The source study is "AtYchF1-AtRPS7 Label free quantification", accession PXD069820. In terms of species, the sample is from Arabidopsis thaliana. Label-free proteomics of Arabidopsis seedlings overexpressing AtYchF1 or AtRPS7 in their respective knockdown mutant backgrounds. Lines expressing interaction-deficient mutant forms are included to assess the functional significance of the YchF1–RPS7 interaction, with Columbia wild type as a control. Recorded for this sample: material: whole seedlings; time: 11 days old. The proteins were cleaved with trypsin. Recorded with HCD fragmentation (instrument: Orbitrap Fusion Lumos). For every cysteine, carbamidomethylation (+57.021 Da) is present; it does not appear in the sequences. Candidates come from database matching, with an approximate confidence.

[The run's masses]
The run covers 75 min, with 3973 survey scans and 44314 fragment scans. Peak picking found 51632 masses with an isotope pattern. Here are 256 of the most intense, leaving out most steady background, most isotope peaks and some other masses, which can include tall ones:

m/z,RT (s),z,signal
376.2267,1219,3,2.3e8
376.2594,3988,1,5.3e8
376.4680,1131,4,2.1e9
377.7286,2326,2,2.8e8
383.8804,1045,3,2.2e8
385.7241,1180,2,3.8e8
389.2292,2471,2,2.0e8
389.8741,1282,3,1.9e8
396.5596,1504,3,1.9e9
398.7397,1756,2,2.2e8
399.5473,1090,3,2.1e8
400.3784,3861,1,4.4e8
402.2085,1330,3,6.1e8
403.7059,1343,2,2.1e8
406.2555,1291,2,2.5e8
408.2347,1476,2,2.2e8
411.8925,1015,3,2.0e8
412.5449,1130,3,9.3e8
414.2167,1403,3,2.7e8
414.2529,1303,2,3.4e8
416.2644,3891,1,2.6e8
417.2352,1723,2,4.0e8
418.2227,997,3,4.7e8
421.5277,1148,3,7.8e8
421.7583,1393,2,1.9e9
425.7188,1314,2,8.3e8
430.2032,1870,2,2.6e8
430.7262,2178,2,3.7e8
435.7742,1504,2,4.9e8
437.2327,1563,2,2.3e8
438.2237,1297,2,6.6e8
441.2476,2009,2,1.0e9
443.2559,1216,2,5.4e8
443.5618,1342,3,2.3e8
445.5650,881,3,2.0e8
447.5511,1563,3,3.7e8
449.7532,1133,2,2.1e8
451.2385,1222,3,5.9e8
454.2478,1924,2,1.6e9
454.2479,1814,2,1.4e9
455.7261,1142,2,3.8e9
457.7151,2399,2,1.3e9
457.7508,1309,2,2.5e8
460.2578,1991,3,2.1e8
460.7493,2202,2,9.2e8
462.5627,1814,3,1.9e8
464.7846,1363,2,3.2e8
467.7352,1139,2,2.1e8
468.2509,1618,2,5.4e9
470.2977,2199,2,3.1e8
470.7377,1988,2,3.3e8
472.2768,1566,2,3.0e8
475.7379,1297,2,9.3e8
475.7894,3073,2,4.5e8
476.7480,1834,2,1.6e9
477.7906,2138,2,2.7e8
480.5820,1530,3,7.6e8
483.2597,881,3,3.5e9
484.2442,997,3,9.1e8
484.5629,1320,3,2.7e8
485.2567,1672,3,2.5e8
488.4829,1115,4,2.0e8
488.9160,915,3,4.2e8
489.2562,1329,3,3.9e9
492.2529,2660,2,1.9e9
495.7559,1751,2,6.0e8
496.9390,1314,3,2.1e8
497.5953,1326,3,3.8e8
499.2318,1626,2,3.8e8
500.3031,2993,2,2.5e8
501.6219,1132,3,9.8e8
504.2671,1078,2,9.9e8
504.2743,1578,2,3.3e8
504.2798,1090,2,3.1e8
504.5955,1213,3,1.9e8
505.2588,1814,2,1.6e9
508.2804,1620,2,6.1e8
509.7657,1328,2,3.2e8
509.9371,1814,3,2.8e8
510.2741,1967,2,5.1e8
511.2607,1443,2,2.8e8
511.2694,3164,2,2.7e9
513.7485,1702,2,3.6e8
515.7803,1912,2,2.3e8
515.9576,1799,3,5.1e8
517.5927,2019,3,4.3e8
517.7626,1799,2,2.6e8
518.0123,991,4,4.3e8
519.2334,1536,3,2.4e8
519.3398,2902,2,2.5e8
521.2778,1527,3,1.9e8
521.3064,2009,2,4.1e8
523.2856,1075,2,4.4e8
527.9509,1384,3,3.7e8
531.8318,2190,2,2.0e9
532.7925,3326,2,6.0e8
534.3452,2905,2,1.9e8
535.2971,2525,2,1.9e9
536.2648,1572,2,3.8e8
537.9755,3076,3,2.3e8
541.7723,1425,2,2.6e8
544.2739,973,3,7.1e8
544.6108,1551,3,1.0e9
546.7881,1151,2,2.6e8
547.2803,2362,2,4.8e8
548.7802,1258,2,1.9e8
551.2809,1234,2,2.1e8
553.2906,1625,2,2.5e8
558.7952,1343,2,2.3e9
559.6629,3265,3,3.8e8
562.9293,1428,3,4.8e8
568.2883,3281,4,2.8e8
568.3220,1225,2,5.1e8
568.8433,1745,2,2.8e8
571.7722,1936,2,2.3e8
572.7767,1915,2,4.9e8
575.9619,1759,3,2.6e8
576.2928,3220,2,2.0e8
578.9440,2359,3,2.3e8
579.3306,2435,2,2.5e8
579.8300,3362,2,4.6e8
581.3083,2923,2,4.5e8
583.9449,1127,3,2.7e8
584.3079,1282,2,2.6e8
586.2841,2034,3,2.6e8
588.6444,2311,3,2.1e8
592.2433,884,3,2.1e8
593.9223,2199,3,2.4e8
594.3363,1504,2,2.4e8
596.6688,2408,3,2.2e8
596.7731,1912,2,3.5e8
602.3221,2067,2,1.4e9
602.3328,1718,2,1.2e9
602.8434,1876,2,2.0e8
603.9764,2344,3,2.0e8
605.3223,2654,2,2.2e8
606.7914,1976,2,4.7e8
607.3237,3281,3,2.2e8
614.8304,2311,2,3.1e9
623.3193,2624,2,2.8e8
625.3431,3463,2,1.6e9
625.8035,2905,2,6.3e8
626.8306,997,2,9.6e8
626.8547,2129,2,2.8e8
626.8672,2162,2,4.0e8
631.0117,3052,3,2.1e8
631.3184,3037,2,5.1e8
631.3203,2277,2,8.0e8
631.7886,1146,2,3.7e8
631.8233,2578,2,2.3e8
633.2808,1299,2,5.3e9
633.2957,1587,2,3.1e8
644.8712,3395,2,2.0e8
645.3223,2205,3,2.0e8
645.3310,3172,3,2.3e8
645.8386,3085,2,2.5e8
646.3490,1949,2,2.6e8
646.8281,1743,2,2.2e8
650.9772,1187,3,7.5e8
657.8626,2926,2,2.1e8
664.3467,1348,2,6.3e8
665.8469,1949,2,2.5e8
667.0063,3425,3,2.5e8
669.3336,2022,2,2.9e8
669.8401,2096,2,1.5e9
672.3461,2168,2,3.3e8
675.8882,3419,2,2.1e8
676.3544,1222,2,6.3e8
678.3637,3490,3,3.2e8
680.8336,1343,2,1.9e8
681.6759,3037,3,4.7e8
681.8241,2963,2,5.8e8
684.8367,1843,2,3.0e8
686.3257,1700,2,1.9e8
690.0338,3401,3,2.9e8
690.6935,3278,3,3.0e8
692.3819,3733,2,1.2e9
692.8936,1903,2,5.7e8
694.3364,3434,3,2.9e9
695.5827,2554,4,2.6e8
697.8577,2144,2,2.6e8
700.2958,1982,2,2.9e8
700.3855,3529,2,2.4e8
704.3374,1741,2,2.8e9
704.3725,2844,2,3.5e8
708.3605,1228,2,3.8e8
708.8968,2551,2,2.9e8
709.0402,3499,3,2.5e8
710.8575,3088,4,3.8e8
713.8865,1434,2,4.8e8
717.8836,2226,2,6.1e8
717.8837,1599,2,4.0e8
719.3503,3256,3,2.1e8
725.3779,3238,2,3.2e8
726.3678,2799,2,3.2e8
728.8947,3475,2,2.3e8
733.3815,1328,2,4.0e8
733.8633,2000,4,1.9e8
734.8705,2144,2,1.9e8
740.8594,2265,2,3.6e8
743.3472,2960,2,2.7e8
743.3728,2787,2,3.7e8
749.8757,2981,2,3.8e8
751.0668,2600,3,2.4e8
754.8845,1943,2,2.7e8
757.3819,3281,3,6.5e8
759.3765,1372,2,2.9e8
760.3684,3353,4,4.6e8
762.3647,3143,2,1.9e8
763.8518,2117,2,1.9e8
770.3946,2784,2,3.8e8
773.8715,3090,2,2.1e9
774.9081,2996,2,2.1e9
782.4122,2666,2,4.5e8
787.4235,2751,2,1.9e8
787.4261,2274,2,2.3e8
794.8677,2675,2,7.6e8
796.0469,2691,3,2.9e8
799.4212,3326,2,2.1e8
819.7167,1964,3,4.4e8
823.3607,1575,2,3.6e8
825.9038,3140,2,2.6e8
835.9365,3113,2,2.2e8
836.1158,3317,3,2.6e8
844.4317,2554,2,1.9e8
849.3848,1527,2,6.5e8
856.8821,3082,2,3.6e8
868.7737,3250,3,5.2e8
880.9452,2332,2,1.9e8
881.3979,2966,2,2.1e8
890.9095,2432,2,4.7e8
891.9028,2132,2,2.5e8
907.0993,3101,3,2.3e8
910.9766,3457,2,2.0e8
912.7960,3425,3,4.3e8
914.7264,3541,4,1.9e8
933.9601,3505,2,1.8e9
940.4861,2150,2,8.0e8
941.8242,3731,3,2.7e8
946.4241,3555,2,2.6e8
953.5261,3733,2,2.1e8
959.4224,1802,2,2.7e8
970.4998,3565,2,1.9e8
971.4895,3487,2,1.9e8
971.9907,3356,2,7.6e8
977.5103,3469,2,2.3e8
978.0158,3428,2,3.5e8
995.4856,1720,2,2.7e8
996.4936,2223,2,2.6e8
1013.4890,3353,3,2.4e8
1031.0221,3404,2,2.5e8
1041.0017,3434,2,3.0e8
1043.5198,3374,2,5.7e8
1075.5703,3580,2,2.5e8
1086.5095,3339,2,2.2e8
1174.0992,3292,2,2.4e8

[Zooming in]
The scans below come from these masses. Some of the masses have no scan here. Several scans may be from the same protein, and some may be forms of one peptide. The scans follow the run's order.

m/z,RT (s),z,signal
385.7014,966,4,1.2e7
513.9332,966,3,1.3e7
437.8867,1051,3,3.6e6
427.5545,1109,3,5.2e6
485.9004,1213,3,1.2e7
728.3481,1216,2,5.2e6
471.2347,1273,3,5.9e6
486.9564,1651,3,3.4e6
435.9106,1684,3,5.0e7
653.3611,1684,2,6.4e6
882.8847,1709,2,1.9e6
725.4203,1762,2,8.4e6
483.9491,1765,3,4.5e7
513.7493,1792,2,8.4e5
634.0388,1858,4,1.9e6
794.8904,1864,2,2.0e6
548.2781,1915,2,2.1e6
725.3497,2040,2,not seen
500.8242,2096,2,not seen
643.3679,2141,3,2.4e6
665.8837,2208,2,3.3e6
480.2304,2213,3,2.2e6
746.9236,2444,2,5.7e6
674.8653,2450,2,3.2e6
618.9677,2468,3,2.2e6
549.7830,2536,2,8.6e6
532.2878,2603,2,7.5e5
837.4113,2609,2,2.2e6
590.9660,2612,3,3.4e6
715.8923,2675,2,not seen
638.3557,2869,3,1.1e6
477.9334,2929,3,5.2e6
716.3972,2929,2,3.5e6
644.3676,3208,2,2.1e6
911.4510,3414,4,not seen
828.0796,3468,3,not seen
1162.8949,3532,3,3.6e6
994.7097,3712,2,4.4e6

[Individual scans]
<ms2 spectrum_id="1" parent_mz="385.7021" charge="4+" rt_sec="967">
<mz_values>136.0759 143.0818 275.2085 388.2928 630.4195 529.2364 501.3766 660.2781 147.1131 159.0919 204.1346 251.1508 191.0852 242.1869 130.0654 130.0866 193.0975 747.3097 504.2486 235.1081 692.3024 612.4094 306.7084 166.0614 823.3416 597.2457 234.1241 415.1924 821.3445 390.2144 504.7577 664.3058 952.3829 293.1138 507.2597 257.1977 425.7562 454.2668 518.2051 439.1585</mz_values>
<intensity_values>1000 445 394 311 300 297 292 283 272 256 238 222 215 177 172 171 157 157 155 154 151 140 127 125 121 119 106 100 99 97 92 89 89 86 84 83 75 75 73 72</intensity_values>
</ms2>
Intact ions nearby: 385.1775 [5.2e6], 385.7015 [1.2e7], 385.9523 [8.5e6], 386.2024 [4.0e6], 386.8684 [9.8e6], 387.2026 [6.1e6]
Candidate peptides:
1. SMREEGGYEIIKK	0.99
Fragment matches: y1 147.1131 | y2 275.2085 | y3 388.2928 | y4 501.3766 | y5 630.4195 | y7(2+) 425.7562 | y8(2+) 454.2668 | b7 747.3097 | y1-NH3 130.0866 | y2-H2O 257.1977 | y5-H2O 612.4094 | y5-H2O(2+) 306.7084 | a2 191.0852 | internal IK 242.1869 | internal YE 293.1138 | internal REE 415.1924 | imm Y 136.0759

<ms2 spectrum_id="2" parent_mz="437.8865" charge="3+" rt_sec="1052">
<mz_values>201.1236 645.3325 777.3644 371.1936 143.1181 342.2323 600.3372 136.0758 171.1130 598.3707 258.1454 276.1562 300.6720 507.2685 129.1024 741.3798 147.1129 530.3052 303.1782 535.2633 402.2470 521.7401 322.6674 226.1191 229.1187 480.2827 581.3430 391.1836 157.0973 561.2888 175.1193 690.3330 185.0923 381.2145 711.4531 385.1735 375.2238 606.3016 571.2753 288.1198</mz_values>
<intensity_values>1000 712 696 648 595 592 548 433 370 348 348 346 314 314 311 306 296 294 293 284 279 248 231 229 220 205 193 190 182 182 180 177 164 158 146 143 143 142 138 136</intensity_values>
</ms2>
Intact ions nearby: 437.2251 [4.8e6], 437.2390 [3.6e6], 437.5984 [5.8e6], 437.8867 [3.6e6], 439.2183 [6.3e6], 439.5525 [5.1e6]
Candidate peptides:
1. AVVADDPHFQGR	0.99
Fragment matches: y1 175.1193 | y4 507.2685 | y5(2+) 322.6674 | y6 741.3798 | y6(2+) 371.1936 | y9(2+) 521.7401 | b2 171.1130 | b6 571.2753 | a2 143.1181
Probably mixed in: DLDQVAGR, charge 2, m/z 437.22; its peaks: b2 229.1187 | y3 303.1782 | y4 402.2470 | y5 530.3052 | y6 645.3325

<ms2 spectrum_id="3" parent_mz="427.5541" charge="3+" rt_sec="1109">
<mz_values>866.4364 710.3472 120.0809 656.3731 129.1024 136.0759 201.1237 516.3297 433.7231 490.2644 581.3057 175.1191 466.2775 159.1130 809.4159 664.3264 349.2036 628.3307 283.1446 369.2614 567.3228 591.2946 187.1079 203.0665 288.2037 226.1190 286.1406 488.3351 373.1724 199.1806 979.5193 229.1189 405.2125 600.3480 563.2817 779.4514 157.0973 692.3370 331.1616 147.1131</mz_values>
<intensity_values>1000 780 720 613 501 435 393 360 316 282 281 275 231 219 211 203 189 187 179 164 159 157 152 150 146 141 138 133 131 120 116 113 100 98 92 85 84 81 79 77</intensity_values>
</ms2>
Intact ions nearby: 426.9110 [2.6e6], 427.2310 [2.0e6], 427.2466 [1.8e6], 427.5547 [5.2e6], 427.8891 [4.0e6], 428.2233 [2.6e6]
Candidate peptides:
1. VSDLGVEDYKR	0.99
Fragment matches: y1 175.1191 | y3 466.2775 | y4 581.3057 | y5 710.3472 | y6 809.4159 | y6(2+) 405.2125 | y7 866.4364 | y7(2+) 433.7231 | y8 979.5193 | y8(2+) 490.2644 | y10(2+) 591.2946 | b2 187.1079 | y5-H2O 692.3370 | a2 159.1130 | internal GV-CO 129.1024 | internal GV 157.0973 | internal DL-CO 201.1237 | internal SD 203.0665 | internal DL 229.1189 | internal DLG 286.1406 | internal SDLG 373.1724 | imm Y 136.0759
Probably mixed in: RLVFVTNNSTK, charge 3, m/z 426.91; its peaks: y1 147.1131 | b3 369.2614 | b4 516.3297 | y5 563.2817 | y6 664.3264

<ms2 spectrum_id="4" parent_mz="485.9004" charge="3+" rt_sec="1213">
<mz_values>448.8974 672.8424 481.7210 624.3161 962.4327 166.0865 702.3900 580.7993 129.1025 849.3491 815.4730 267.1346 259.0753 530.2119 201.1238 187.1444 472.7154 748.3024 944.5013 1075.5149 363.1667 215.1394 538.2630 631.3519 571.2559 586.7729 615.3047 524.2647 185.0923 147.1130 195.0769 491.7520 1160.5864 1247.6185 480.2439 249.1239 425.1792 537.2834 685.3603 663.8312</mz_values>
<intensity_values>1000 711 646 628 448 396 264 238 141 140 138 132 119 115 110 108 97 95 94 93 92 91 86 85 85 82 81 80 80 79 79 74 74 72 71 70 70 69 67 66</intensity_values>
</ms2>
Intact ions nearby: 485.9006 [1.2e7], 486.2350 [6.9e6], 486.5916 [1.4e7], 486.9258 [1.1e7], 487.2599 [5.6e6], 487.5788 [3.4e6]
Candidate peptides:
1. LTGHHETADINTF	0.90
Fragment matches: y1 166.0865 | y2 267.1346 | b2 215.1394 | b9 962.4327 | b9(2+) 481.7210 | b10 1075.5149 | b10(2+) 538.2630 | y2-H2O 249.1239 | y3-H2O 363.1667 | b9-H2O(2+) 472.7154 | b11-NH3(2+) 586.7729 | a2 187.1444

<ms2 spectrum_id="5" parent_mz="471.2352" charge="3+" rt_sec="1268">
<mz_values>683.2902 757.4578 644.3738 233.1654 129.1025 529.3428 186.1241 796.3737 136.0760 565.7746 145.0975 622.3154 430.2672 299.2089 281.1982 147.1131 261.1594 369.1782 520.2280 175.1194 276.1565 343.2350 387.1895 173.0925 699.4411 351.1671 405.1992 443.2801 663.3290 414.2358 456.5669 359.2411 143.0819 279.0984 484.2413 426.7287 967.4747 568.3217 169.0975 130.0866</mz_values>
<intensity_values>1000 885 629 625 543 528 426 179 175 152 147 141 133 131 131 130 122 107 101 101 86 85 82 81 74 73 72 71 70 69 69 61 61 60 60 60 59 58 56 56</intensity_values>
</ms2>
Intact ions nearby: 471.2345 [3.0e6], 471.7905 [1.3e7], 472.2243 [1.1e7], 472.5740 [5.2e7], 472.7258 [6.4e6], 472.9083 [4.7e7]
Candidate peptides:
1. SMREEGGYEIIK	0.60
Fragment matches: y1 147.1131 | y1-H2O 129.1025 | y1-NH3 130.0866 | imm Y 136.0760
Probably mixed in: FIYDEEK, charge 2, m/z 472.22; its peaks: b2 261.1594 | y2 276.1565 | y3 405.1992 | y4 520.2280 | y5 683.2902 | y6 796.3737

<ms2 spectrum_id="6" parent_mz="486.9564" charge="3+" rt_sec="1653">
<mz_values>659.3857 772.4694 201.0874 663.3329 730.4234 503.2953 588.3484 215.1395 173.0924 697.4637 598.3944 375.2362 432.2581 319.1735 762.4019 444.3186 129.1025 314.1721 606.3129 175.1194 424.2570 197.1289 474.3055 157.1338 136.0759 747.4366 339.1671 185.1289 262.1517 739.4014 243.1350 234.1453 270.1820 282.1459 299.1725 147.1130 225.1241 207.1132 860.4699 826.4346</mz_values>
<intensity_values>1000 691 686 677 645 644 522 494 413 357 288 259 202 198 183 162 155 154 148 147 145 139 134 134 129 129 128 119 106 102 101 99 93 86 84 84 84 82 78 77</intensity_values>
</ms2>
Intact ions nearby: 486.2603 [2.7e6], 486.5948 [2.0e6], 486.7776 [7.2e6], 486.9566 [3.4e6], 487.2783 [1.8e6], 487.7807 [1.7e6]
Candidate peptides:
1. KVVTIGVVGGSDLSK	0.90
Fragment matches: y1 147.1130 | y2 234.1453 | y6 606.3129 | y7 663.3329 | y8 762.4019 | b6 598.3944 | b7 697.4637 | y1-H2O 129.1025
Probably mixed in: AEIANVLSR, charge 2, m/z 486.78; its peaks: y1 175.1194 | b2 201.0874 | y2 262.1517 | b3 314.1721 | y3 375.2362 | y4 474.3055 | y5 588.3484 | y6 659.3857 | y7 772.4694

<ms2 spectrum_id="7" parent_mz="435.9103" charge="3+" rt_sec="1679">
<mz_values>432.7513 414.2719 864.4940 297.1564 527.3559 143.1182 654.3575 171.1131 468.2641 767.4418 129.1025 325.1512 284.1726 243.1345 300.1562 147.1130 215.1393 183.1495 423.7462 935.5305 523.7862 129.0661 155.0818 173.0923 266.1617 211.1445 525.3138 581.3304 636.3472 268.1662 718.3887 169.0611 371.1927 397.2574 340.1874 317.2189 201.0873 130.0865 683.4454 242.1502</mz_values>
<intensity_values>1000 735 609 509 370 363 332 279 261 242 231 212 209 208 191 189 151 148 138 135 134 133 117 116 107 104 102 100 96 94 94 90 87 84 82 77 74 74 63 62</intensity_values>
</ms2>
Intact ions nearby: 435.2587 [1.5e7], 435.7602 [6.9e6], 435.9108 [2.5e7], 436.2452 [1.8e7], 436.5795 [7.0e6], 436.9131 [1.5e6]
Candidate peptides:
1. AGLEAPLEQIHK	0.99
Fragment matches: y1 147.1130 | y2 284.1726 | y3 397.2574 | y4 525.3138 | y5 654.3575 | y6 767.4418 | y7 864.4940 | y7(2+) 432.7513 | y8 935.5305 | b2 129.0661 | b3 242.1502 | b4 371.1927 | y1-H2O 129.1025 | y1-NH3 130.0865 | y2-H2O 266.1617 | y5-H2O 636.3472 | y7-H2O(2+) 423.7462 | y9-H2O(2+) 523.7862 | internal GL-CO 143.1182 | internal GL 171.1131 | internal EA-CO 173.0923 | internal PL-CO 183.1495 | internal EA 201.0873 | internal PL 211.1445 | internal LE-CO 215.1393 | internal LE 243.1345 | internal GLE 300.1562 | internal PLE 340.1874 | internal PLEQI 581.3304 | internal PLEQIH 718.3887
Probably mixed in: EGGVLPGIK, charge 2, m/z 435.26; its peaks: y3 317.2189 | y4 414.2719 | y5 527.3559 | y7 683.4454

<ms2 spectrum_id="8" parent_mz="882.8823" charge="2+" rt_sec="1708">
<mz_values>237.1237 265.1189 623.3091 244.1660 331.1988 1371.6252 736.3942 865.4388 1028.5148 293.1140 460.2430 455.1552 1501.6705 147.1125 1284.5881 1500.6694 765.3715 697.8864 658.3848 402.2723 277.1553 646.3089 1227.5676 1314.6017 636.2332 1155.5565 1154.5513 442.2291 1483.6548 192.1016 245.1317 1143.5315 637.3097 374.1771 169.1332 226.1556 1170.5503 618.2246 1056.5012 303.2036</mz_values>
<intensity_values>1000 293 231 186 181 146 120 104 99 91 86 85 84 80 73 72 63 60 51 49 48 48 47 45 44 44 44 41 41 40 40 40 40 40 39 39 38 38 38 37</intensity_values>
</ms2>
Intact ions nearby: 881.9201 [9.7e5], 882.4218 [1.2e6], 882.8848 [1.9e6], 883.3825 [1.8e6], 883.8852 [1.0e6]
Candidate peptides:
1. TYEGGNDYEIYESPK	0.99
Fragment matches: y1 147.1125 | y2 244.1660 | y3 331.1988 | y4 460.2430 | y5 623.3091 | y6 736.3942 | y7 865.4388 | y8 1028.5148 | y9 1143.5315 | y11 1314.6017 | y12 1371.6252 | y13 1500.6694 | b2 265.1189 | y2-H2O 226.1556 | y4-H2O 442.2291 | y13-NH3 1483.6548 | a2 237.1237 | internal IY 277.1553 | internal YE 293.1140 | y13+i 1501.6705
Probably mixed in: FSSCGGGGGSFGAGGGFGSR, charge 2, m/z 883.37; its peaks: y7 637.3097 | y9 765.3715 | y12 1056.5012 | y15 1227.5676 | y16 1284.5881

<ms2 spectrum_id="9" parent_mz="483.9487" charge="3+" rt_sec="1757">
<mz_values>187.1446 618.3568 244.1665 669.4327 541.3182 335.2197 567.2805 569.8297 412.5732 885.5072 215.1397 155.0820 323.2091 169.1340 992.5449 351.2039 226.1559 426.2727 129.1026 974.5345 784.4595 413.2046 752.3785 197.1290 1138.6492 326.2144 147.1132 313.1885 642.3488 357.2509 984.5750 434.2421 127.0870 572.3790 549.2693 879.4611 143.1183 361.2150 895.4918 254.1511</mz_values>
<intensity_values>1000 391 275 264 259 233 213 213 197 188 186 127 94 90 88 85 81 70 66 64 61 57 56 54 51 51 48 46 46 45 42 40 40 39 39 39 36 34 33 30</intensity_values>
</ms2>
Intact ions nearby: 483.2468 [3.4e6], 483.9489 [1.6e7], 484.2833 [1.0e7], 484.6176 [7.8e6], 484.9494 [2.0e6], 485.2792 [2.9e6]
Candidate peptides:
1. TLPGPVTDPSKLPK	0.99
Fragment matches: y1 147.1132 | y2 244.1665 | y3 357.2509 | y5 572.3790 | y6 669.4327 | y6(2+) 335.2197 | y7 784.4595 | y8 885.5072 | y9 984.5750 | y10(2+) 541.3182 | y11 1138.6492 | y11(2+) 569.8297 | y12(2+) 618.3568 | y12(3+) 412.5732 | b2 215.1397 | y1-H2O 129.1026 | y2-H2O 226.1559 | y6-H2O(2+) 326.2144 | b2-H2O 197.1290 | b4-H2O 351.2039 | a2 187.1446 | internal PG-CO 127.0870 | internal PG 155.0820 | internal GPV 254.1511 | internal PSK 313.1885 | internal PVTD 413.2046 | internal PSKL 426.2727 | internal PGPVTD 567.2805

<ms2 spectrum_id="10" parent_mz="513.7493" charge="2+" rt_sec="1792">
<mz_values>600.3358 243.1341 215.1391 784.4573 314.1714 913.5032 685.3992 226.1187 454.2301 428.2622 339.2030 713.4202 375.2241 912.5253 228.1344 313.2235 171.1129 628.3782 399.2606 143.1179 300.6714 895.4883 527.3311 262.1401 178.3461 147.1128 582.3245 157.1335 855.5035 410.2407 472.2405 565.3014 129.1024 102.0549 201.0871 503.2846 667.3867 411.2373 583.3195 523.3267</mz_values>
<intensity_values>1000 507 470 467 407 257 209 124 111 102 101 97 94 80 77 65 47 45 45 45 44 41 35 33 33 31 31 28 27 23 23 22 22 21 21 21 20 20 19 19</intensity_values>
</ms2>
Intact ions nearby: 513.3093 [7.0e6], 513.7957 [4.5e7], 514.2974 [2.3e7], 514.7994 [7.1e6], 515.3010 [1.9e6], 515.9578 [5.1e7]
Candidate peptides: not identified
Seems to contain ions of: IEAIPQIDK, charge 2, m/z 513.80; its peaks: y1 147.1128 | b2 243.1341 | y2 262.1401 | b3 314.1714 | y3 375.2241 | y4 503.2846 | y5 600.3358 | y6 713.4202 | y7 784.4573 | y8 913.5032

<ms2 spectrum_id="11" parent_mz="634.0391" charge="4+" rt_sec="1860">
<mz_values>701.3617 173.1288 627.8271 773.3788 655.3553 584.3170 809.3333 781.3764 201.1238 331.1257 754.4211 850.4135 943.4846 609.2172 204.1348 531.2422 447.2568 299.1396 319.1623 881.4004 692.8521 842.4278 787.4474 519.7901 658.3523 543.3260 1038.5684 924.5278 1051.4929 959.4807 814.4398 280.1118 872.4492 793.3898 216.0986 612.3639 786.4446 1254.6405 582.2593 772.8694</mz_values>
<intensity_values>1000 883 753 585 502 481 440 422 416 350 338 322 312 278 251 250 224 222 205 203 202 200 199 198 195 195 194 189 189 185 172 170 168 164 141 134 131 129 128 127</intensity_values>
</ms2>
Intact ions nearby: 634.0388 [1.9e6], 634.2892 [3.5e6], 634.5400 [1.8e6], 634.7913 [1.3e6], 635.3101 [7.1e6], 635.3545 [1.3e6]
Candidate peptides:
1. TVTNDYDYCFSENGLVAHKDGK	0.99
Fragment matches: y2 204.1348 | y3 319.1623 | y4 447.2568 | y5 584.3170 | y6 655.3553 | y7 754.4211 | y9 924.5278 | y10 1038.5684 | y10(2+) 519.7901 | y12 1254.6405 | y12(2+) 627.8271 | y13(2+) 701.3617 | y14(2+) 781.3764 | b2 201.1238 | b5 531.2422 | b7 809.3333 | y13-NH3(2+) 692.8521 | y14-NH3(2+) 772.8694 | a2 173.1288 | internal TN 216.0986 | internal TND 331.1257

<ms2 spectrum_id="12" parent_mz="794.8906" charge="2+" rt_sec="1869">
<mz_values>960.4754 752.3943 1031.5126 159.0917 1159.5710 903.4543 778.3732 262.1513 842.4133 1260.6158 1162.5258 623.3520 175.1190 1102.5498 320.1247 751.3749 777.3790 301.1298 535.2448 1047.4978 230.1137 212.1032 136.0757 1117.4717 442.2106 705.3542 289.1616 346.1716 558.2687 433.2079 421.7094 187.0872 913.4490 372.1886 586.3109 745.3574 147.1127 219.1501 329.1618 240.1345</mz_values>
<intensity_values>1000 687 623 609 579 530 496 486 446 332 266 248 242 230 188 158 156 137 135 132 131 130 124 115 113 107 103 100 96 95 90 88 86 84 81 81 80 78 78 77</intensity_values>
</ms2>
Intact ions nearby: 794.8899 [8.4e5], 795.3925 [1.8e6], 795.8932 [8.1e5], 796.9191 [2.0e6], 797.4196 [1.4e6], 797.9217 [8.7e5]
Candidate peptides:
1. AAWTGAAGPTGLASDSR	0.99
Fragment matches: y1 175.1190 | y2 262.1513 | y5 535.2448 | y7 705.3542 | y9 903.4543 | y10 960.4754 | y11 1031.5126 | y12 1102.5498 | y13 1159.5710 | y14 1260.6158 | b3 329.1618 | b6 558.2687 | internal TGA-H2O 212.1032 | internal TGA 230.1137 | imm W 159.0917

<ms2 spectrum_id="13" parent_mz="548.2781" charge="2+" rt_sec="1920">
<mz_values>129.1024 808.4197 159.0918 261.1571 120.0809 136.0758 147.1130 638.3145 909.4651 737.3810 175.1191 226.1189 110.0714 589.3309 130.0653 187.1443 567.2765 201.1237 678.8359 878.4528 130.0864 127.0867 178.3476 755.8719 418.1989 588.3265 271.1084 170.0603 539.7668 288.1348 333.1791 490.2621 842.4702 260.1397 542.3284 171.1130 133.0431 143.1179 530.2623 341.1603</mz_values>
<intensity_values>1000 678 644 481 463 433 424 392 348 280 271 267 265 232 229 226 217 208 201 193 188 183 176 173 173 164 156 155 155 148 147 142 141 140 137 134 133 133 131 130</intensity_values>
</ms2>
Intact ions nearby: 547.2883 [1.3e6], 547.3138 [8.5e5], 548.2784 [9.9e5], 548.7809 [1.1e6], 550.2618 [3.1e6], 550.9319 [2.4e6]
Candidate peptides:
1. WTAVASFGEK	0.99
Fragment matches: y1 147.1130 | y3 333.1791 | y5 567.2765 | y6 638.3145 | y7 737.3810 | y8 808.4197 | y9 909.4651 | b2 288.1348 | y1-H2O 129.1024 | y1-NH3 130.0864 | b3-H2O 341.1603 | a2 260.1397 | precursor-NH3(2+) 539.7668 | internal AV-CO 143.1179 | internal AV 171.1130 | imm F 120.0809 | imm W 159.0918

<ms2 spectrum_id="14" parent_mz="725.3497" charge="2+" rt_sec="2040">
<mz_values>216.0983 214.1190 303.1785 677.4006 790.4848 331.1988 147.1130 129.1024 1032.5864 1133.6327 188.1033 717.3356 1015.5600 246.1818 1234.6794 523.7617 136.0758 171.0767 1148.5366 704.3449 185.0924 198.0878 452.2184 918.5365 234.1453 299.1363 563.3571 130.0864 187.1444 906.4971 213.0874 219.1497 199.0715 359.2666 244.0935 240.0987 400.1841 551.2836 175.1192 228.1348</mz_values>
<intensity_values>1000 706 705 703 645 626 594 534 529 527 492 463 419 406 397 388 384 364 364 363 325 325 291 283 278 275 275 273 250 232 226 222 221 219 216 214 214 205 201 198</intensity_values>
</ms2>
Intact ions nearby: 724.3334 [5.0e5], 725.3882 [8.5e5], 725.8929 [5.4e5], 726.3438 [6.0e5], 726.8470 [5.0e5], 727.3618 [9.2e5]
Candidate peptides:
1. NENGEELLVMSSK	0.99
Fragment matches: y1 147.1130 | y2 234.1453 | y4 452.2184 | y5 551.2836 | y8 906.4971 | b2 244.0935 | y1-H2O 129.1024 | y1-NH3 130.0864 | a2 216.0983
Probably mixed in: NTTTNQINGFIVK, charge 2, m/z 725.39; its peaks: y2 246.1818 | y3 359.2666 | y5 563.3571 | y6 677.4006 | y7 790.4848 | y8 918.5365 | y9 1032.5864 | y10 1133.6327 | y11 1234.6794

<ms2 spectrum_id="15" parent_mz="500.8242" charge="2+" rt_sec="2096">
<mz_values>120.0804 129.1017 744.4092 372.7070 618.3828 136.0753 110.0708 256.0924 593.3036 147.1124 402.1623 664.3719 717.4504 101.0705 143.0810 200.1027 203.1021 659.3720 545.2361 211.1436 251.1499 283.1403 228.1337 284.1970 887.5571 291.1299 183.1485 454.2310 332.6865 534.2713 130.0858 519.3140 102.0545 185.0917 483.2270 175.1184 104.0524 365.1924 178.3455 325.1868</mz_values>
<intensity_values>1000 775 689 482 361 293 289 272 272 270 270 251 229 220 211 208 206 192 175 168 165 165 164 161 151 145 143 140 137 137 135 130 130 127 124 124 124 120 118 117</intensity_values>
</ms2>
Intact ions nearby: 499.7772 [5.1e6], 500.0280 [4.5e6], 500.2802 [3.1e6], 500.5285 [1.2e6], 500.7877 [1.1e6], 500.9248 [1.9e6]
Candidate peptides:
1. LGLVVATTVK	0.90
Fragment matches: y1 147.1124 | y5 519.3140 | y6 618.3828 | y7 717.4504 | y9 887.5571 | b3 284.1970 | y1-H2O 129.1017 | y1-NH3 130.0858

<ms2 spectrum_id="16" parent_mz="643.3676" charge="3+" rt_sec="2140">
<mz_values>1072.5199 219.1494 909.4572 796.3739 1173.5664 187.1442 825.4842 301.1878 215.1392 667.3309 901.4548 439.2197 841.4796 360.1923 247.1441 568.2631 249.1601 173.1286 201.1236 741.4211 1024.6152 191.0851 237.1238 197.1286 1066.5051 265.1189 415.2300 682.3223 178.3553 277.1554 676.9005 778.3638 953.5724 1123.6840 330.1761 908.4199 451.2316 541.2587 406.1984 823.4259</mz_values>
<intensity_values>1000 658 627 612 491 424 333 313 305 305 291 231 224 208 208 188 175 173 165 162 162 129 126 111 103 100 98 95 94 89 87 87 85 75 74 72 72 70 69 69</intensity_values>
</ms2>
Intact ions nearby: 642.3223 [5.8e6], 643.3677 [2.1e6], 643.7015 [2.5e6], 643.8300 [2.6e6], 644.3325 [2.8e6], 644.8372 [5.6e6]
Candidate peptides:
1. FVTVESAAVAKPITVNPGK	0.99
Fragment matches: y3 301.1878 | y4 415.2300 | y8 825.4842 | y9 953.5724 | y10 1024.6152 | y11 1123.6840 | y14(2+) 676.9005 | y15(2+) 741.4211 | y17(2+) 841.4796 | b2 247.1441 | a2 219.1494
Probably mixed in: ITYLEVEYEK, charge 2, m/z 643.83; its peaks: b2 215.1392 | y3 439.2197 | y4 568.2631 | y5 667.3309 | y6 796.3739 | y7 909.4572 | y8 1072.5199 | y9 1173.5664

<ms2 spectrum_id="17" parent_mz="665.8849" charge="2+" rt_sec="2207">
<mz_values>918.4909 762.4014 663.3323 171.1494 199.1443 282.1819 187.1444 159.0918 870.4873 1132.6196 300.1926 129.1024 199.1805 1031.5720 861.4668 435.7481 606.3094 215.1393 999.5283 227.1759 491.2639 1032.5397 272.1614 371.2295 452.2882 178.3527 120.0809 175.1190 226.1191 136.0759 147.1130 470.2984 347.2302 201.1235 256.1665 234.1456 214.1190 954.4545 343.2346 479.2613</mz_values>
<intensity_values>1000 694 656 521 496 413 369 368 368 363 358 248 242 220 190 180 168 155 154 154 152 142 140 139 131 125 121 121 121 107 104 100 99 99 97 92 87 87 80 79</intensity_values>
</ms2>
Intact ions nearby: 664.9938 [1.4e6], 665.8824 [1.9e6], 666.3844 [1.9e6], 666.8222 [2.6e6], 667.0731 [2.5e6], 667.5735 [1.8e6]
Against scan 6, this peptide measures about 128.09 Da lighter. The peaks in common include that scan's y1, y2, y6, y7 and y8. Shifted by that mass: that scan's b6 to 470.2984 (b5 here).
Candidate peptides:
1. VVTIGVVGGSDLSK	0.99
Fragment matches: y1 147.1130 | y2 234.1456 | y3 347.2302 | y6 606.3094 | y7 663.3323 | y8 762.4014 | y9 861.4668 | y10 918.4909 | y11 1031.5720 | y12 1132.6196 | b2 199.1443 | b3 300.1926 | b5 470.2984 | y1-H2O 129.1024 | b3-H2O 282.1819 | b5-H2O 452.2882 | a2 171.1494 | internal TI-CO 187.1444 | internal VT 201.1235 | internal VGG 214.1190 | internal TI 215.1393 | internal GVV 256.1665 | internal TIG 272.1614 | internal VTIG 371.2295

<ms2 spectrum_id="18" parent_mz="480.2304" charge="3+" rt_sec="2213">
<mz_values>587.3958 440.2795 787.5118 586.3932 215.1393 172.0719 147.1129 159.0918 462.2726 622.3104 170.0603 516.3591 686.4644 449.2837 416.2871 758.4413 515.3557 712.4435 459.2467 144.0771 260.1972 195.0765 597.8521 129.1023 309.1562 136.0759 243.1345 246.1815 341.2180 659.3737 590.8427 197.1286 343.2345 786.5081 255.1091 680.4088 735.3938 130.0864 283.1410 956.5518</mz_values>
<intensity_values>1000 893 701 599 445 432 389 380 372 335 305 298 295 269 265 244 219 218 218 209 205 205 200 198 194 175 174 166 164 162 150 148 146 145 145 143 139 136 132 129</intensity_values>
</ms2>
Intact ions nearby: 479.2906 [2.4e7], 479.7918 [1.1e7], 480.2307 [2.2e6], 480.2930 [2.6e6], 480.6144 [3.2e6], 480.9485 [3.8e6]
Candidate peptides:
1. WVDDSTLYFHR	0.90
Fragment matches: y3 459.2467 | y4 622.3104 | y5 735.3938 | imm Y 136.0759 | imm W 159.0918

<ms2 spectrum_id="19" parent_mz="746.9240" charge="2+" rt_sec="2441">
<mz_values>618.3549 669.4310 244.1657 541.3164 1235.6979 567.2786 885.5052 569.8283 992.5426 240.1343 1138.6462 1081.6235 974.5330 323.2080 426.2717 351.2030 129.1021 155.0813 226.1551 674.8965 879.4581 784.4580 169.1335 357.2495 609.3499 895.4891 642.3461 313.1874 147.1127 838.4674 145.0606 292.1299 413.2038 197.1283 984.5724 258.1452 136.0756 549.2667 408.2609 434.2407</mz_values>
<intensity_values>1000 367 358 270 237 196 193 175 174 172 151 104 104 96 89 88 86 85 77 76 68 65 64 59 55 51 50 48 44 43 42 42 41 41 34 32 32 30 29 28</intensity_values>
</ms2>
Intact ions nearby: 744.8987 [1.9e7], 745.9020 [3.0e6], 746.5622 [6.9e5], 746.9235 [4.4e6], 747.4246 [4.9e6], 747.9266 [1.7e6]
Against scan 9, this peptide measures about 43.01 Da heavier. Shared peaks include scan 9's y6, y7, y8, y9, y10(2+), y11, y11(2+) and y12(2+). Moved by the same mass: scan 9's b2 to 258.1452.
Candidate peptides:
1. [Carbamyl]-TLPGPVTDPSKLPK	0.90
Fragment matches: y1 147.1127 | y2 244.1657 | y3 357.2495 | y6 669.4310 | y7 784.4580 | y8 885.5052 | y9 984.5724 | y10 1081.6235 | y10(2+) 541.3164 | y11 1138.6462 | y11(2+) 569.8283 | y12 1235.6979 | y12(2+) 618.3549 | y13(2+) 674.8965 | b1 145.0606 | b2 258.1452 | y1-H2O 129.1021 | y2-H2O 226.1551 | y12-H2O(2+) 609.3499 | b2-H2O 240.1343 | internal PG 155.0813 | internal PV-CO 169.1335 | internal PV 197.1283 | internal PSK 313.1874 | internal PGPV 351.2030 | internal PVTD 413.2038 | internal PSKL 426.2717 | internal PGPVTD 567.2786

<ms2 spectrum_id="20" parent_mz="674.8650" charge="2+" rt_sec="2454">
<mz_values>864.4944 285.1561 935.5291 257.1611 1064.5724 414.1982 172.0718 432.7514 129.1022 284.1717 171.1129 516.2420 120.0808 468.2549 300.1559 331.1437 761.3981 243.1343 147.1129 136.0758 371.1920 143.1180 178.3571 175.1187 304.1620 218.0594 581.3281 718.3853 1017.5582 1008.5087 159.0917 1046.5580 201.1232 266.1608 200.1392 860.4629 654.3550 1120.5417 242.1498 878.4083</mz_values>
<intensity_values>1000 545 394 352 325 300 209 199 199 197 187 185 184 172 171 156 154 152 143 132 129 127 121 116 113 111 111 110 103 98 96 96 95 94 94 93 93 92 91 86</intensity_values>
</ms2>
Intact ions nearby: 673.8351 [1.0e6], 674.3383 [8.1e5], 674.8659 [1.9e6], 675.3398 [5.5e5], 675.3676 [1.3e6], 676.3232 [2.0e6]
Relative to scan 7, this peptide measures about 43.01 Da heavier. The peaks in common include that scan's y1, y2, y5, y7, y7(2+) and y8. Moved by the same mass: scan 7's b2 to 172.0718, b3 to 285.1561, b4 to 414.1982.
Candidate peptides:
1. [Carbamyl]-AGLEAPLEQIHK	0.85
Fragment matches: y1 147.1129 | y2 284.1717 | y5 654.3550 | y7 864.4944 | y7(2+) 432.7514 | y8 935.5291 | y9 1064.5724 | b2 172.0718 | b3 285.1561 | b4 414.1982 | y1-H2O 129.1022 | y2-H2O 266.1608 | y9-H2O 1046.5580 | a3 257.1611 | internal GL-CO 143.1180 | internal GL 171.1129 | internal QI 242.1498 | internal LE 243.1343 | internal GLE 300.1559 | internal LEQ 371.1920 | internal PLEQI 581.3281 | internal PLEQIH 718.3853

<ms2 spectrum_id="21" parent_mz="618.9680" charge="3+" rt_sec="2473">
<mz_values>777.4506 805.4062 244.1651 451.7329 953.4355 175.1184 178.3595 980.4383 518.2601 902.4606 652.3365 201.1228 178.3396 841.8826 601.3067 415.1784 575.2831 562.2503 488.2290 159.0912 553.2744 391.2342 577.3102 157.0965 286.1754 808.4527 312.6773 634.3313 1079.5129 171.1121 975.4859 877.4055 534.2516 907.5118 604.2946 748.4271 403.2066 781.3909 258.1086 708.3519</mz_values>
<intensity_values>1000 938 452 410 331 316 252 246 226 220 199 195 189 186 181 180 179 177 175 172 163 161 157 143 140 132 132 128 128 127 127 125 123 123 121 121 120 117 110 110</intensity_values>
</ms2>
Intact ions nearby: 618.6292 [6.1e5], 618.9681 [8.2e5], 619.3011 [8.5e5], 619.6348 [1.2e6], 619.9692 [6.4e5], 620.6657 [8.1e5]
Candidate peptides:
1. LTHNSVEDGPPMWFPK	0.99
Fragment matches: y2 244.1651 | y3 391.2342 | y4 577.3102 | y5 708.3519 | y6 805.4062 | y6(2+) 403.2066 | y7 902.4606 | y7(2+) 451.7329 | b5 553.2744 | b6 652.3365 | b7 781.3909 | b9 953.4355 | b6-H2O 634.3313 | internal PMW 415.1784 | internal PMWF 562.2503 | imm W 159.0912

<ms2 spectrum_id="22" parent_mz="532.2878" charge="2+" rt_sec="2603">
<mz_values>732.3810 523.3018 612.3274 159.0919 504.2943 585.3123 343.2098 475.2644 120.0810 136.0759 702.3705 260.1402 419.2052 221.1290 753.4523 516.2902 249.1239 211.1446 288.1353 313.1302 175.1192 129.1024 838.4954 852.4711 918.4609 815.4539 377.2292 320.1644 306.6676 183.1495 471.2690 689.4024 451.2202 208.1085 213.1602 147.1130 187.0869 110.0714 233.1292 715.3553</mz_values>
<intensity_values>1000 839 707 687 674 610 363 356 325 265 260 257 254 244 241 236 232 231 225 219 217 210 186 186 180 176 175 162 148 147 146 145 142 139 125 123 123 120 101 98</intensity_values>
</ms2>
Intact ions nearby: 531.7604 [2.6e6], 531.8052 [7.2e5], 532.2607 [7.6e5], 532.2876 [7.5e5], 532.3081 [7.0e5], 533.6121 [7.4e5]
Candidate peptides:
1. TFLWGVANR	0.75
Fragment matches: y1 175.1192 | y5 516.2902 | y6 702.3705 | y7 815.4539 | b2 249.1239 | a2 221.1290 | imm F 120.0810 | imm W 159.0919

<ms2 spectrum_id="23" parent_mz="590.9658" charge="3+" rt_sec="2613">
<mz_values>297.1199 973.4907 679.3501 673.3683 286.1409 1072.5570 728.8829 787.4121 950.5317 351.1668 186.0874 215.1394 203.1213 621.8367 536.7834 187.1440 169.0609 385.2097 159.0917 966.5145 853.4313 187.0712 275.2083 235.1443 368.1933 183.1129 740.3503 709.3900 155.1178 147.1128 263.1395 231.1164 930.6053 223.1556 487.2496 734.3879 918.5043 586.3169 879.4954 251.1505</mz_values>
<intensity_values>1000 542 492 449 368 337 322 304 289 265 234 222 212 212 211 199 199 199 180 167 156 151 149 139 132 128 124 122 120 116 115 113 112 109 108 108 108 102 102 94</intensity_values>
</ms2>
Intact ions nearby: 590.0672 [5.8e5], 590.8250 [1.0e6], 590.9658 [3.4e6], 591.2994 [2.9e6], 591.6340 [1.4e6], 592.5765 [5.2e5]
Candidate peptides:
1. EGQVDAVVWNPWDKK	0.99
Fragment matches: y1 147.1128 | y2 275.2083 | y5 673.3683 | y6 787.4121 | y7 973.4907 | y7(2+) 487.2496 | y8 1072.5570 | y8(2+) 536.7834 | y9(2+) 586.3169 | y10(2+) 621.8367 | y11(2+) 679.3501 | y12(2+) 728.8829 | b2 187.0712 | b2-H2O 169.0609 | b3-H2O 297.1199 | internal GQ 186.0874 | internal VDA 286.1409 | internal VDAV 385.2097 | imm W 159.0917

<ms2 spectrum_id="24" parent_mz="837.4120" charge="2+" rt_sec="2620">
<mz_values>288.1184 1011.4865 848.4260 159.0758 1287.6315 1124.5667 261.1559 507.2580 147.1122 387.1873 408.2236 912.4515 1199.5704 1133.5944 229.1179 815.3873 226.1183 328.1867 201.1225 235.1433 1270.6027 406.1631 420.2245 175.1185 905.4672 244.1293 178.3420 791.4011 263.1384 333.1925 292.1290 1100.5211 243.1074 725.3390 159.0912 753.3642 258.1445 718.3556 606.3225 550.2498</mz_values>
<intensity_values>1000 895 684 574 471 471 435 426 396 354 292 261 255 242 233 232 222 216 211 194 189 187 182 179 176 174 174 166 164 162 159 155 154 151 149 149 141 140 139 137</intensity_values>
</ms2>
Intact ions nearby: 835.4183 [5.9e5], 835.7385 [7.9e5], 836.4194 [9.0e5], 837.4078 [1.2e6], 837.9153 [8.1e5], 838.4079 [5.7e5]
Candidate peptides:
1. SAEVYLYGGQVSSWK	0.99
Fragment matches: y1 147.1122 | y2 333.1925 | y3 420.2245 | y4 507.2580 | y5 606.3225 | y7 791.4011 | y8 848.4260 | y9 1011.4865 | y10 1124.5667 | y11 1287.6315 | b2 159.0758 | b3 288.1184 | b4 387.1873 | b5 550.2498 | y11-NH3 1270.6027 | internal EV-CO 201.1225 | internal EV 229.1179 | internal VY-CO 235.1433 | internal GGQ 243.1074 | internal VY 263.1384 | imm W 159.0912

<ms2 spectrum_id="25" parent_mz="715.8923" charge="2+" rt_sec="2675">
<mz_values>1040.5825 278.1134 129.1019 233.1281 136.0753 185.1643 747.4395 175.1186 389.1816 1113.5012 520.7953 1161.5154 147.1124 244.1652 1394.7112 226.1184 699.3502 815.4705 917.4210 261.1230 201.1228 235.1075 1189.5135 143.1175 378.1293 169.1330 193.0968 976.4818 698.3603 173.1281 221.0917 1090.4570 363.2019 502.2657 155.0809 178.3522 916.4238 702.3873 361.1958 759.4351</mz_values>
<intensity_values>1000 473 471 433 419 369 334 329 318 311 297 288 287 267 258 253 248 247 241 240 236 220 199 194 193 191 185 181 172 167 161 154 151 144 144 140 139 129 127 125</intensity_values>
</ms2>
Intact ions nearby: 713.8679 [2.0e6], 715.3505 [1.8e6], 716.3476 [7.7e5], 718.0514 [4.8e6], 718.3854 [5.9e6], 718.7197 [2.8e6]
Candidate peptides:
1. GYGIPQLNSAIAAR	0.90
Fragment matches: y1 175.1186 | y7 702.3873 | y8 815.4705 | y10 1040.5825 | y10(2+) 520.7953 | b2 221.0917 | b3 278.1134 | a2 193.0968 | imm Y 136.0753

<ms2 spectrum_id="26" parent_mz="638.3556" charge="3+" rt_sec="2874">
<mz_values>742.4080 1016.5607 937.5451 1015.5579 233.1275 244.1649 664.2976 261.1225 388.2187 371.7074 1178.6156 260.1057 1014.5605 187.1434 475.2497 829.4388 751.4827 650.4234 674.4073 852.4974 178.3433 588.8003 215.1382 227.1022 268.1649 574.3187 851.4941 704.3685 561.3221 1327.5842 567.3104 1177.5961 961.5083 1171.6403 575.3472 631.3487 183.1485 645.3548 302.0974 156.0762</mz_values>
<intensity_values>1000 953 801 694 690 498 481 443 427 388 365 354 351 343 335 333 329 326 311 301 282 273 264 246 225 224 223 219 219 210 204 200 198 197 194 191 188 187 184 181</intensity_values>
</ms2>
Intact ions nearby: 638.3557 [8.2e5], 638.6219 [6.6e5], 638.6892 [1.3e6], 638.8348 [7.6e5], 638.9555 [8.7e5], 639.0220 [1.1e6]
Candidate peptides:
1. RLTPLGIADFSPAVSPSGK	0.90
Fragment matches: y4 388.2187 | y5 475.2497 | y6 574.3187 | y7 645.3548 | y8 742.4080 | y8(2+) 371.7074 | y9 829.4388 | b7 751.4827 | b9 937.5451 | b11 1171.6403 | internal PLG 268.1649 | internal PLGIAD 567.3104

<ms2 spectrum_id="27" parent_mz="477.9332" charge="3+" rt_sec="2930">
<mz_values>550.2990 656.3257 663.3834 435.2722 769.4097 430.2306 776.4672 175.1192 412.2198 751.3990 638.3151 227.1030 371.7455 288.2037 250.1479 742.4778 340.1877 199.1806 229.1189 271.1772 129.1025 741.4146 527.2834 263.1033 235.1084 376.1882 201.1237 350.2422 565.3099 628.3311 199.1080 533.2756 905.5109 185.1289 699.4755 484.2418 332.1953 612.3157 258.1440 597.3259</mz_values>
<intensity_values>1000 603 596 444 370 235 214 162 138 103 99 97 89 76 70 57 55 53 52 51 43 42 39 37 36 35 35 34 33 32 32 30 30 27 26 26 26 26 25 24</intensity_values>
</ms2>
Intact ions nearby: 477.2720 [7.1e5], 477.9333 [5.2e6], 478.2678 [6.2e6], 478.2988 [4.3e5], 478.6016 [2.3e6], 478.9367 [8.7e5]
Candidate peptides:
1. KEATPELLDFIR	0.99
Fragment matches: y1 175.1192 | y2 288.2037 | y3 435.2722 | y4 550.2990 | y5 663.3834 | y5(2+) 332.1953 | y6 776.4672 | y7 905.5109 | b2 258.1440 | b4 430.2306 | b5 527.2834 | b6 656.3257 | b7 769.4097 | y2-NH3 271.1772 | y4-NH3 533.2756 | b4-H2O 412.2198 | b6-H2O 638.3151 | b7-H2O 751.3990 | a6 628.3311 | a7 741.4146 | internal TP 199.1080 | internal LD-CO 201.1237 | internal PE 227.1030 | internal LD 229.1189 | internal DF-CO 235.1084 | internal DF 263.1033 | internal PEL 340.1877 | internal LDF 376.1882

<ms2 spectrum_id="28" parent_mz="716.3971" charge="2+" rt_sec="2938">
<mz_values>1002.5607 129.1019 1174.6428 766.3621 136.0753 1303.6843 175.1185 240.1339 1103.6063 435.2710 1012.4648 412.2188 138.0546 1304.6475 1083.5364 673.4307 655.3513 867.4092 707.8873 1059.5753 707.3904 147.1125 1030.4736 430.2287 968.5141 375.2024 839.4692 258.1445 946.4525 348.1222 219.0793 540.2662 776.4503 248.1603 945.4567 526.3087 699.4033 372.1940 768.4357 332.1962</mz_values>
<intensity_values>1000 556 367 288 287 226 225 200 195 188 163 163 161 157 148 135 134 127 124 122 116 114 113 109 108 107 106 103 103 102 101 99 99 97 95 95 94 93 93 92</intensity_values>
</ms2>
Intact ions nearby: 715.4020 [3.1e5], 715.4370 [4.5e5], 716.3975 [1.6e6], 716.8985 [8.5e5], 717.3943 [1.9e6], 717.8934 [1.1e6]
Same neutral mass as scan 27, at another charge and at about the same time. The peaks in common include scan 27's b2, b4, y1 and y3.
Candidate peptides:
1. KEATPELLDFIR	0.99
Fragment matches: y1 175.1185 | y3 435.2710 | y8 1002.5607 | y9 1103.6063 | y10 1174.6428 | y11 1303.6843 | b2 258.1445 | b4 430.2287 | b2-H2O 240.1339 | b4-H2O 412.2188 | precursor-H2O(2+) 707.3904 | precursor-NH3(2+) 707.8873

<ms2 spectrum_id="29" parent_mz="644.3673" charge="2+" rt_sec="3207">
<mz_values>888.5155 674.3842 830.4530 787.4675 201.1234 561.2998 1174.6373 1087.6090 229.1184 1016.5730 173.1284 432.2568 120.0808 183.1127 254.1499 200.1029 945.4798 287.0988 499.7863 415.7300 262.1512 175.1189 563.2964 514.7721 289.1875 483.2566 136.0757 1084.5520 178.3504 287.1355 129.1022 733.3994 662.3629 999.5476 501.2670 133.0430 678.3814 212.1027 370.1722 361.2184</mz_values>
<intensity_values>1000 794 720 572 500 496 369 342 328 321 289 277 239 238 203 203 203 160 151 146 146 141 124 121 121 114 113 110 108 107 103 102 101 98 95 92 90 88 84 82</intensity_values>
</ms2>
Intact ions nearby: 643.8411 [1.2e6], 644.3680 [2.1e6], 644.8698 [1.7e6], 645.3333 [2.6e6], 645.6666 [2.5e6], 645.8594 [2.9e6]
Candidate peptides:
1. ISAQTLLEAVSR	0.99
Fragment matches: y1 175.1189 | y2 262.1512 | y3 361.2184 | y4 432.2568 | y5 561.2998 | y6 674.3842 | y7 787.4675 | y8 888.5155 | y9 1016.5730 | y10 1087.6090 | y11 1174.6373 | b2 201.1234 | b5 501.2670 | y9-NH3 999.5476 | y9-H2O(2+) 499.7863 | b2-H2O 183.1127 | b3-H2O 254.1499 | b5-H2O 483.2566 | a2 173.1284 | internal AQ 200.1029 | internal SAQ 287.1355
Probably mixed in: LDIDPASITWR, charge 2, m/z 643.84; its peaks: b2 229.1184 | y5 662.3629 | y6 733.3994 | y7 830.4530 | y8 945.4798

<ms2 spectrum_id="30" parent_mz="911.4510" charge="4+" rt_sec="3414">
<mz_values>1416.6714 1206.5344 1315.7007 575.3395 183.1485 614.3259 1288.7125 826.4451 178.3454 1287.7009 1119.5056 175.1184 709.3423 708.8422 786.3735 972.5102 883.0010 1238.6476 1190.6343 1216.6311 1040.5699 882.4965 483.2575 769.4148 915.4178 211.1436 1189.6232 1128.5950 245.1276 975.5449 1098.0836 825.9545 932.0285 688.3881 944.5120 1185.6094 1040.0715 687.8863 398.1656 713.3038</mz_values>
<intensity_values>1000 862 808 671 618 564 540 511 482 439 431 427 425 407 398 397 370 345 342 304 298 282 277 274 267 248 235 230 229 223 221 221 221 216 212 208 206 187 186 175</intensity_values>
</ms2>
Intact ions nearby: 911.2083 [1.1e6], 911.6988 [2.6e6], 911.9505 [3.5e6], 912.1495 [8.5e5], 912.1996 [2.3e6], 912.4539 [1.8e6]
Candidate peptides:
1. WNYDGSSTGQAPGQDSEVILYPQAIFKDPFRR	0.90
Fragment matches: y1 175.1184 | y4 575.3395 | y11(2+) 687.8863 | y12(2+) 769.4148 | y13(2+) 825.9545 | y14(2+) 882.4965 | y15(2+) 932.0285 | y17(2+) 1040.0715 | y21(2+) 1238.6476 | y11(2+)+i 688.3881 | y14(2+)+i 883.0010 | y17(2+)+i 1040.5699

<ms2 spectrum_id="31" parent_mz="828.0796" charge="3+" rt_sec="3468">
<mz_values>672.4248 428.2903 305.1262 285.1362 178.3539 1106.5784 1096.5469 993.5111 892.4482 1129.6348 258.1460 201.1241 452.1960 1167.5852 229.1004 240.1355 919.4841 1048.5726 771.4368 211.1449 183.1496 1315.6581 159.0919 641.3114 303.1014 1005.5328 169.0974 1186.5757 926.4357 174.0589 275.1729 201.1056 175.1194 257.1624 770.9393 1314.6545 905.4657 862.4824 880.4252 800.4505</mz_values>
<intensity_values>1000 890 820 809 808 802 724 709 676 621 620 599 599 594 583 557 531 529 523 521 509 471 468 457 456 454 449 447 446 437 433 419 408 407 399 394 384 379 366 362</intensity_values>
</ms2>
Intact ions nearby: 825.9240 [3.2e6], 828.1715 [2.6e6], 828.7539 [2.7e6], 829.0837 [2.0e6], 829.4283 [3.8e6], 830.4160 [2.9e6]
Candidate peptides: not identified

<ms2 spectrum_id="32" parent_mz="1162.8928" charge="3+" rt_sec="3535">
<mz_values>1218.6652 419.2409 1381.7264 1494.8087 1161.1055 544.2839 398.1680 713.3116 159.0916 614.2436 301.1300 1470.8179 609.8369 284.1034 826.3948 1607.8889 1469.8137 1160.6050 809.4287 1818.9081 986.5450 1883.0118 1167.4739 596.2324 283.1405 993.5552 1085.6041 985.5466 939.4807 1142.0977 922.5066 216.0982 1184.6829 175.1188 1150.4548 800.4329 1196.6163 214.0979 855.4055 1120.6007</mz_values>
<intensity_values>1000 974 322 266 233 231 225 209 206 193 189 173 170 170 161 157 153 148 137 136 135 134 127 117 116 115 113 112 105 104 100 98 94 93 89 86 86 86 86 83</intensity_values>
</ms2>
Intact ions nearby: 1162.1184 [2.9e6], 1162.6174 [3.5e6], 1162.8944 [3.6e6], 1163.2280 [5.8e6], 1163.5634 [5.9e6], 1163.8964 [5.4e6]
Compared with scan 30, this peptide measures about 156.12 Da lighter. Shared peaks include scan 30's y1. Shifted by that mass, divided by the ion's charge: that scan's y11(2+) to 609.8369 (y10(2+) here), y21(2+) to 1160.6050 (y20(2+) here).
Candidate peptides:
1. WNYDGSSTGQAPGQDSEVILYPQAIFKDPFR	0.90
Fragment matches: y1 175.1188 | y3 419.2409 | y6 809.4287 | y7 922.5066 | y8 993.5552 | y10 1218.6652 | y10(2+) 609.8369 | y11 1381.7264 | y12 1494.8087 | y13 1607.8889 | y20(2+) 1160.6050 | b2 301.1300 | b11 1167.4739 | b2-NH3 284.1034 | b11-NH3 1150.4548 | internal PGQ 283.1405 | internal PGQD 398.1680 | internal PGQDSE 614.2436 | imm W 159.0916 | y20(2+)+i 1161.1055

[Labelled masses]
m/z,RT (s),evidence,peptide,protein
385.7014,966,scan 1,SMREEGGYEIIKK,GLN1-2 (or a close relative)
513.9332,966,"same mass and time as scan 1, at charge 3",SMREEGGYEIIKK,GLN1-2 (or a close relative)
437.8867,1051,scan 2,AVVADDPHFQGR,AMY3
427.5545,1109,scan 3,VSDLGVEDYKR,glucose-6-phosphate 1-epimerase (Q9SVZ5)
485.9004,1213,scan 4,LTGHHETADINTF,GLN1-2 (or a close relative)
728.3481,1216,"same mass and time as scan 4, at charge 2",LTGHHETADINTF,GLN1-2 (or a close relative)
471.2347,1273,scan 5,SMREEGGYEIIK (uncertain),"GLN1-2 (or a close relative), if the peptide is right"
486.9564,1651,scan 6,KVVTIGVVGGSDLSK,PMM
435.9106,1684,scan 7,AGLEAPLEQIHK,RPS20B
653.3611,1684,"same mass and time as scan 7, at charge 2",AGLEAPLEQIHK,RPS20B
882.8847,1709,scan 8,TYEGGNDYEIYESPK,PMM
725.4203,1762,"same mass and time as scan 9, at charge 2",TLPGPVTDPSKLPK,GLN1-2 (or a close relative)
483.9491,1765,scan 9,TLPGPVTDPSKLPK,GLN1-2 (or a close relative)
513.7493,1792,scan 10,unlabelled,-
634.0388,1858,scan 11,TVTNDYDYCFSENGLVAHKDGK,PMM
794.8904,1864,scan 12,AAWTGAAGPTGLASDSR,SBT1.7
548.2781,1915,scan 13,WTAVASFGEK,hypothetical protein (A0A178WNC1)
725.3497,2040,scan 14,NENGEELLVMSSK,glucose-6-phosphate 1-epimerase (Q9SVZ5)
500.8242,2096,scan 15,LGLVVATTVK,"phosphoglucomutase (alpha-D-glucose-1,6-bisphosphate-dependent) (A0A1P8BGI7)"
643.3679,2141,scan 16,FVTVESAAVAKPITVNPGK,glucose-6-phosphate 1-epimerase (Q9SVZ5)
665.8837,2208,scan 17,VVTIGVVGGSDLSK,PMM
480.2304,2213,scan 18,WVDDSTLYFHR,hypothetical protein (A0A178WNC1)
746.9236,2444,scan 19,[Carbamyl]-TLPGPVTDPSKLPK,GLN1-2 (or a close relative)
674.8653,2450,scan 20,[Carbamyl]-AGLEAPLEQIHK,RPS20B
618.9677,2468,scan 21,LTHNSVEDGPPMWFPK,hypothetical protein (A0A178WNC1)
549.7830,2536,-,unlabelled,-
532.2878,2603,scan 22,TFLWGVANR (uncertain),"GLN1-2 (or a close relative), if the peptide is right"
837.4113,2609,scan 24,SAEVYLYGGQVSSWK,glucose-6-phosphate 1-epimerase (Q9SVZ5)
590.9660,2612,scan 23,EGQVDAVVWNPWDKK,glucose-6-phosphate 1-epimerase (Q9SVZ5)
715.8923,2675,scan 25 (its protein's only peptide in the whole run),GYGIPQLNSAIAAR,DIS3-like exonuclease 2 (A0A7G2E6X0) (rests on one peptide)
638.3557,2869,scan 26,RLTPLGIADFSPAVSPSGK,hypothetical protein (A0A178WNC1)
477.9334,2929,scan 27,KEATPELLDFIR,PMM
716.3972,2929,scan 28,KEATPELLDFIR,PMM
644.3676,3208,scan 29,ISAQTLLEAVSR,"phosphoglucomutase (alpha-D-glucose-1,6-bisphosphate-dependent) (A0A1P8BGI7)"
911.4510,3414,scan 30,WNYDGSSTGQAPGQDSEVILYPQAIFKDPFRR,GLN1-2
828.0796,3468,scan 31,unlabelled,-
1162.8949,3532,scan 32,WNYDGSSTGQAPGQDSEVILYPQAIFKDPFR,GLN1-2
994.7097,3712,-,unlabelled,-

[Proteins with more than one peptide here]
- Scans 1, 4, 9, 19, 30 and 32: 5 peptides of Glutamine synthetase cytosolic isozyme 1-2 (GLN1-2, Q8LCE1). These scans cover residues 39-84, 256-268 and 292-304 of its 356 residues. 3 of the peptides could also come from a close relative. Scans 5 and 22 may belong here too.
- Scans 3, 14, 16, 23 and 24: 5 peptides of glucose-6-phosphate 1-epimerase (At4g25900, Q9SVZ5). These scans cover residues 51-78 and 268-312 of its 329 residues.
- Scans 6, 8, 11, 17, 27 and 28: 5 peptides of Phosphomannomutase (PMM, O80840). These scans cover residues 23-34, 38-52, 60-81 and 210-224 of its 246 residues.
- Scans 13, 18, 21 and 26: 4 peptides of hypothetical protein (At1g21670, A0A178WNC1). These scans cover residues 189-217, 255-265 and 640-655 of its 703 residues.
- Scans 15 and 29: 2 peptides of phosphoglucomutase (alpha-D-glucose-1,6-bisphosphate-dependent) (At5g17530, A0A1P8BGI7). These scans cover residues 151-162 and 612-621 of its 638 residues.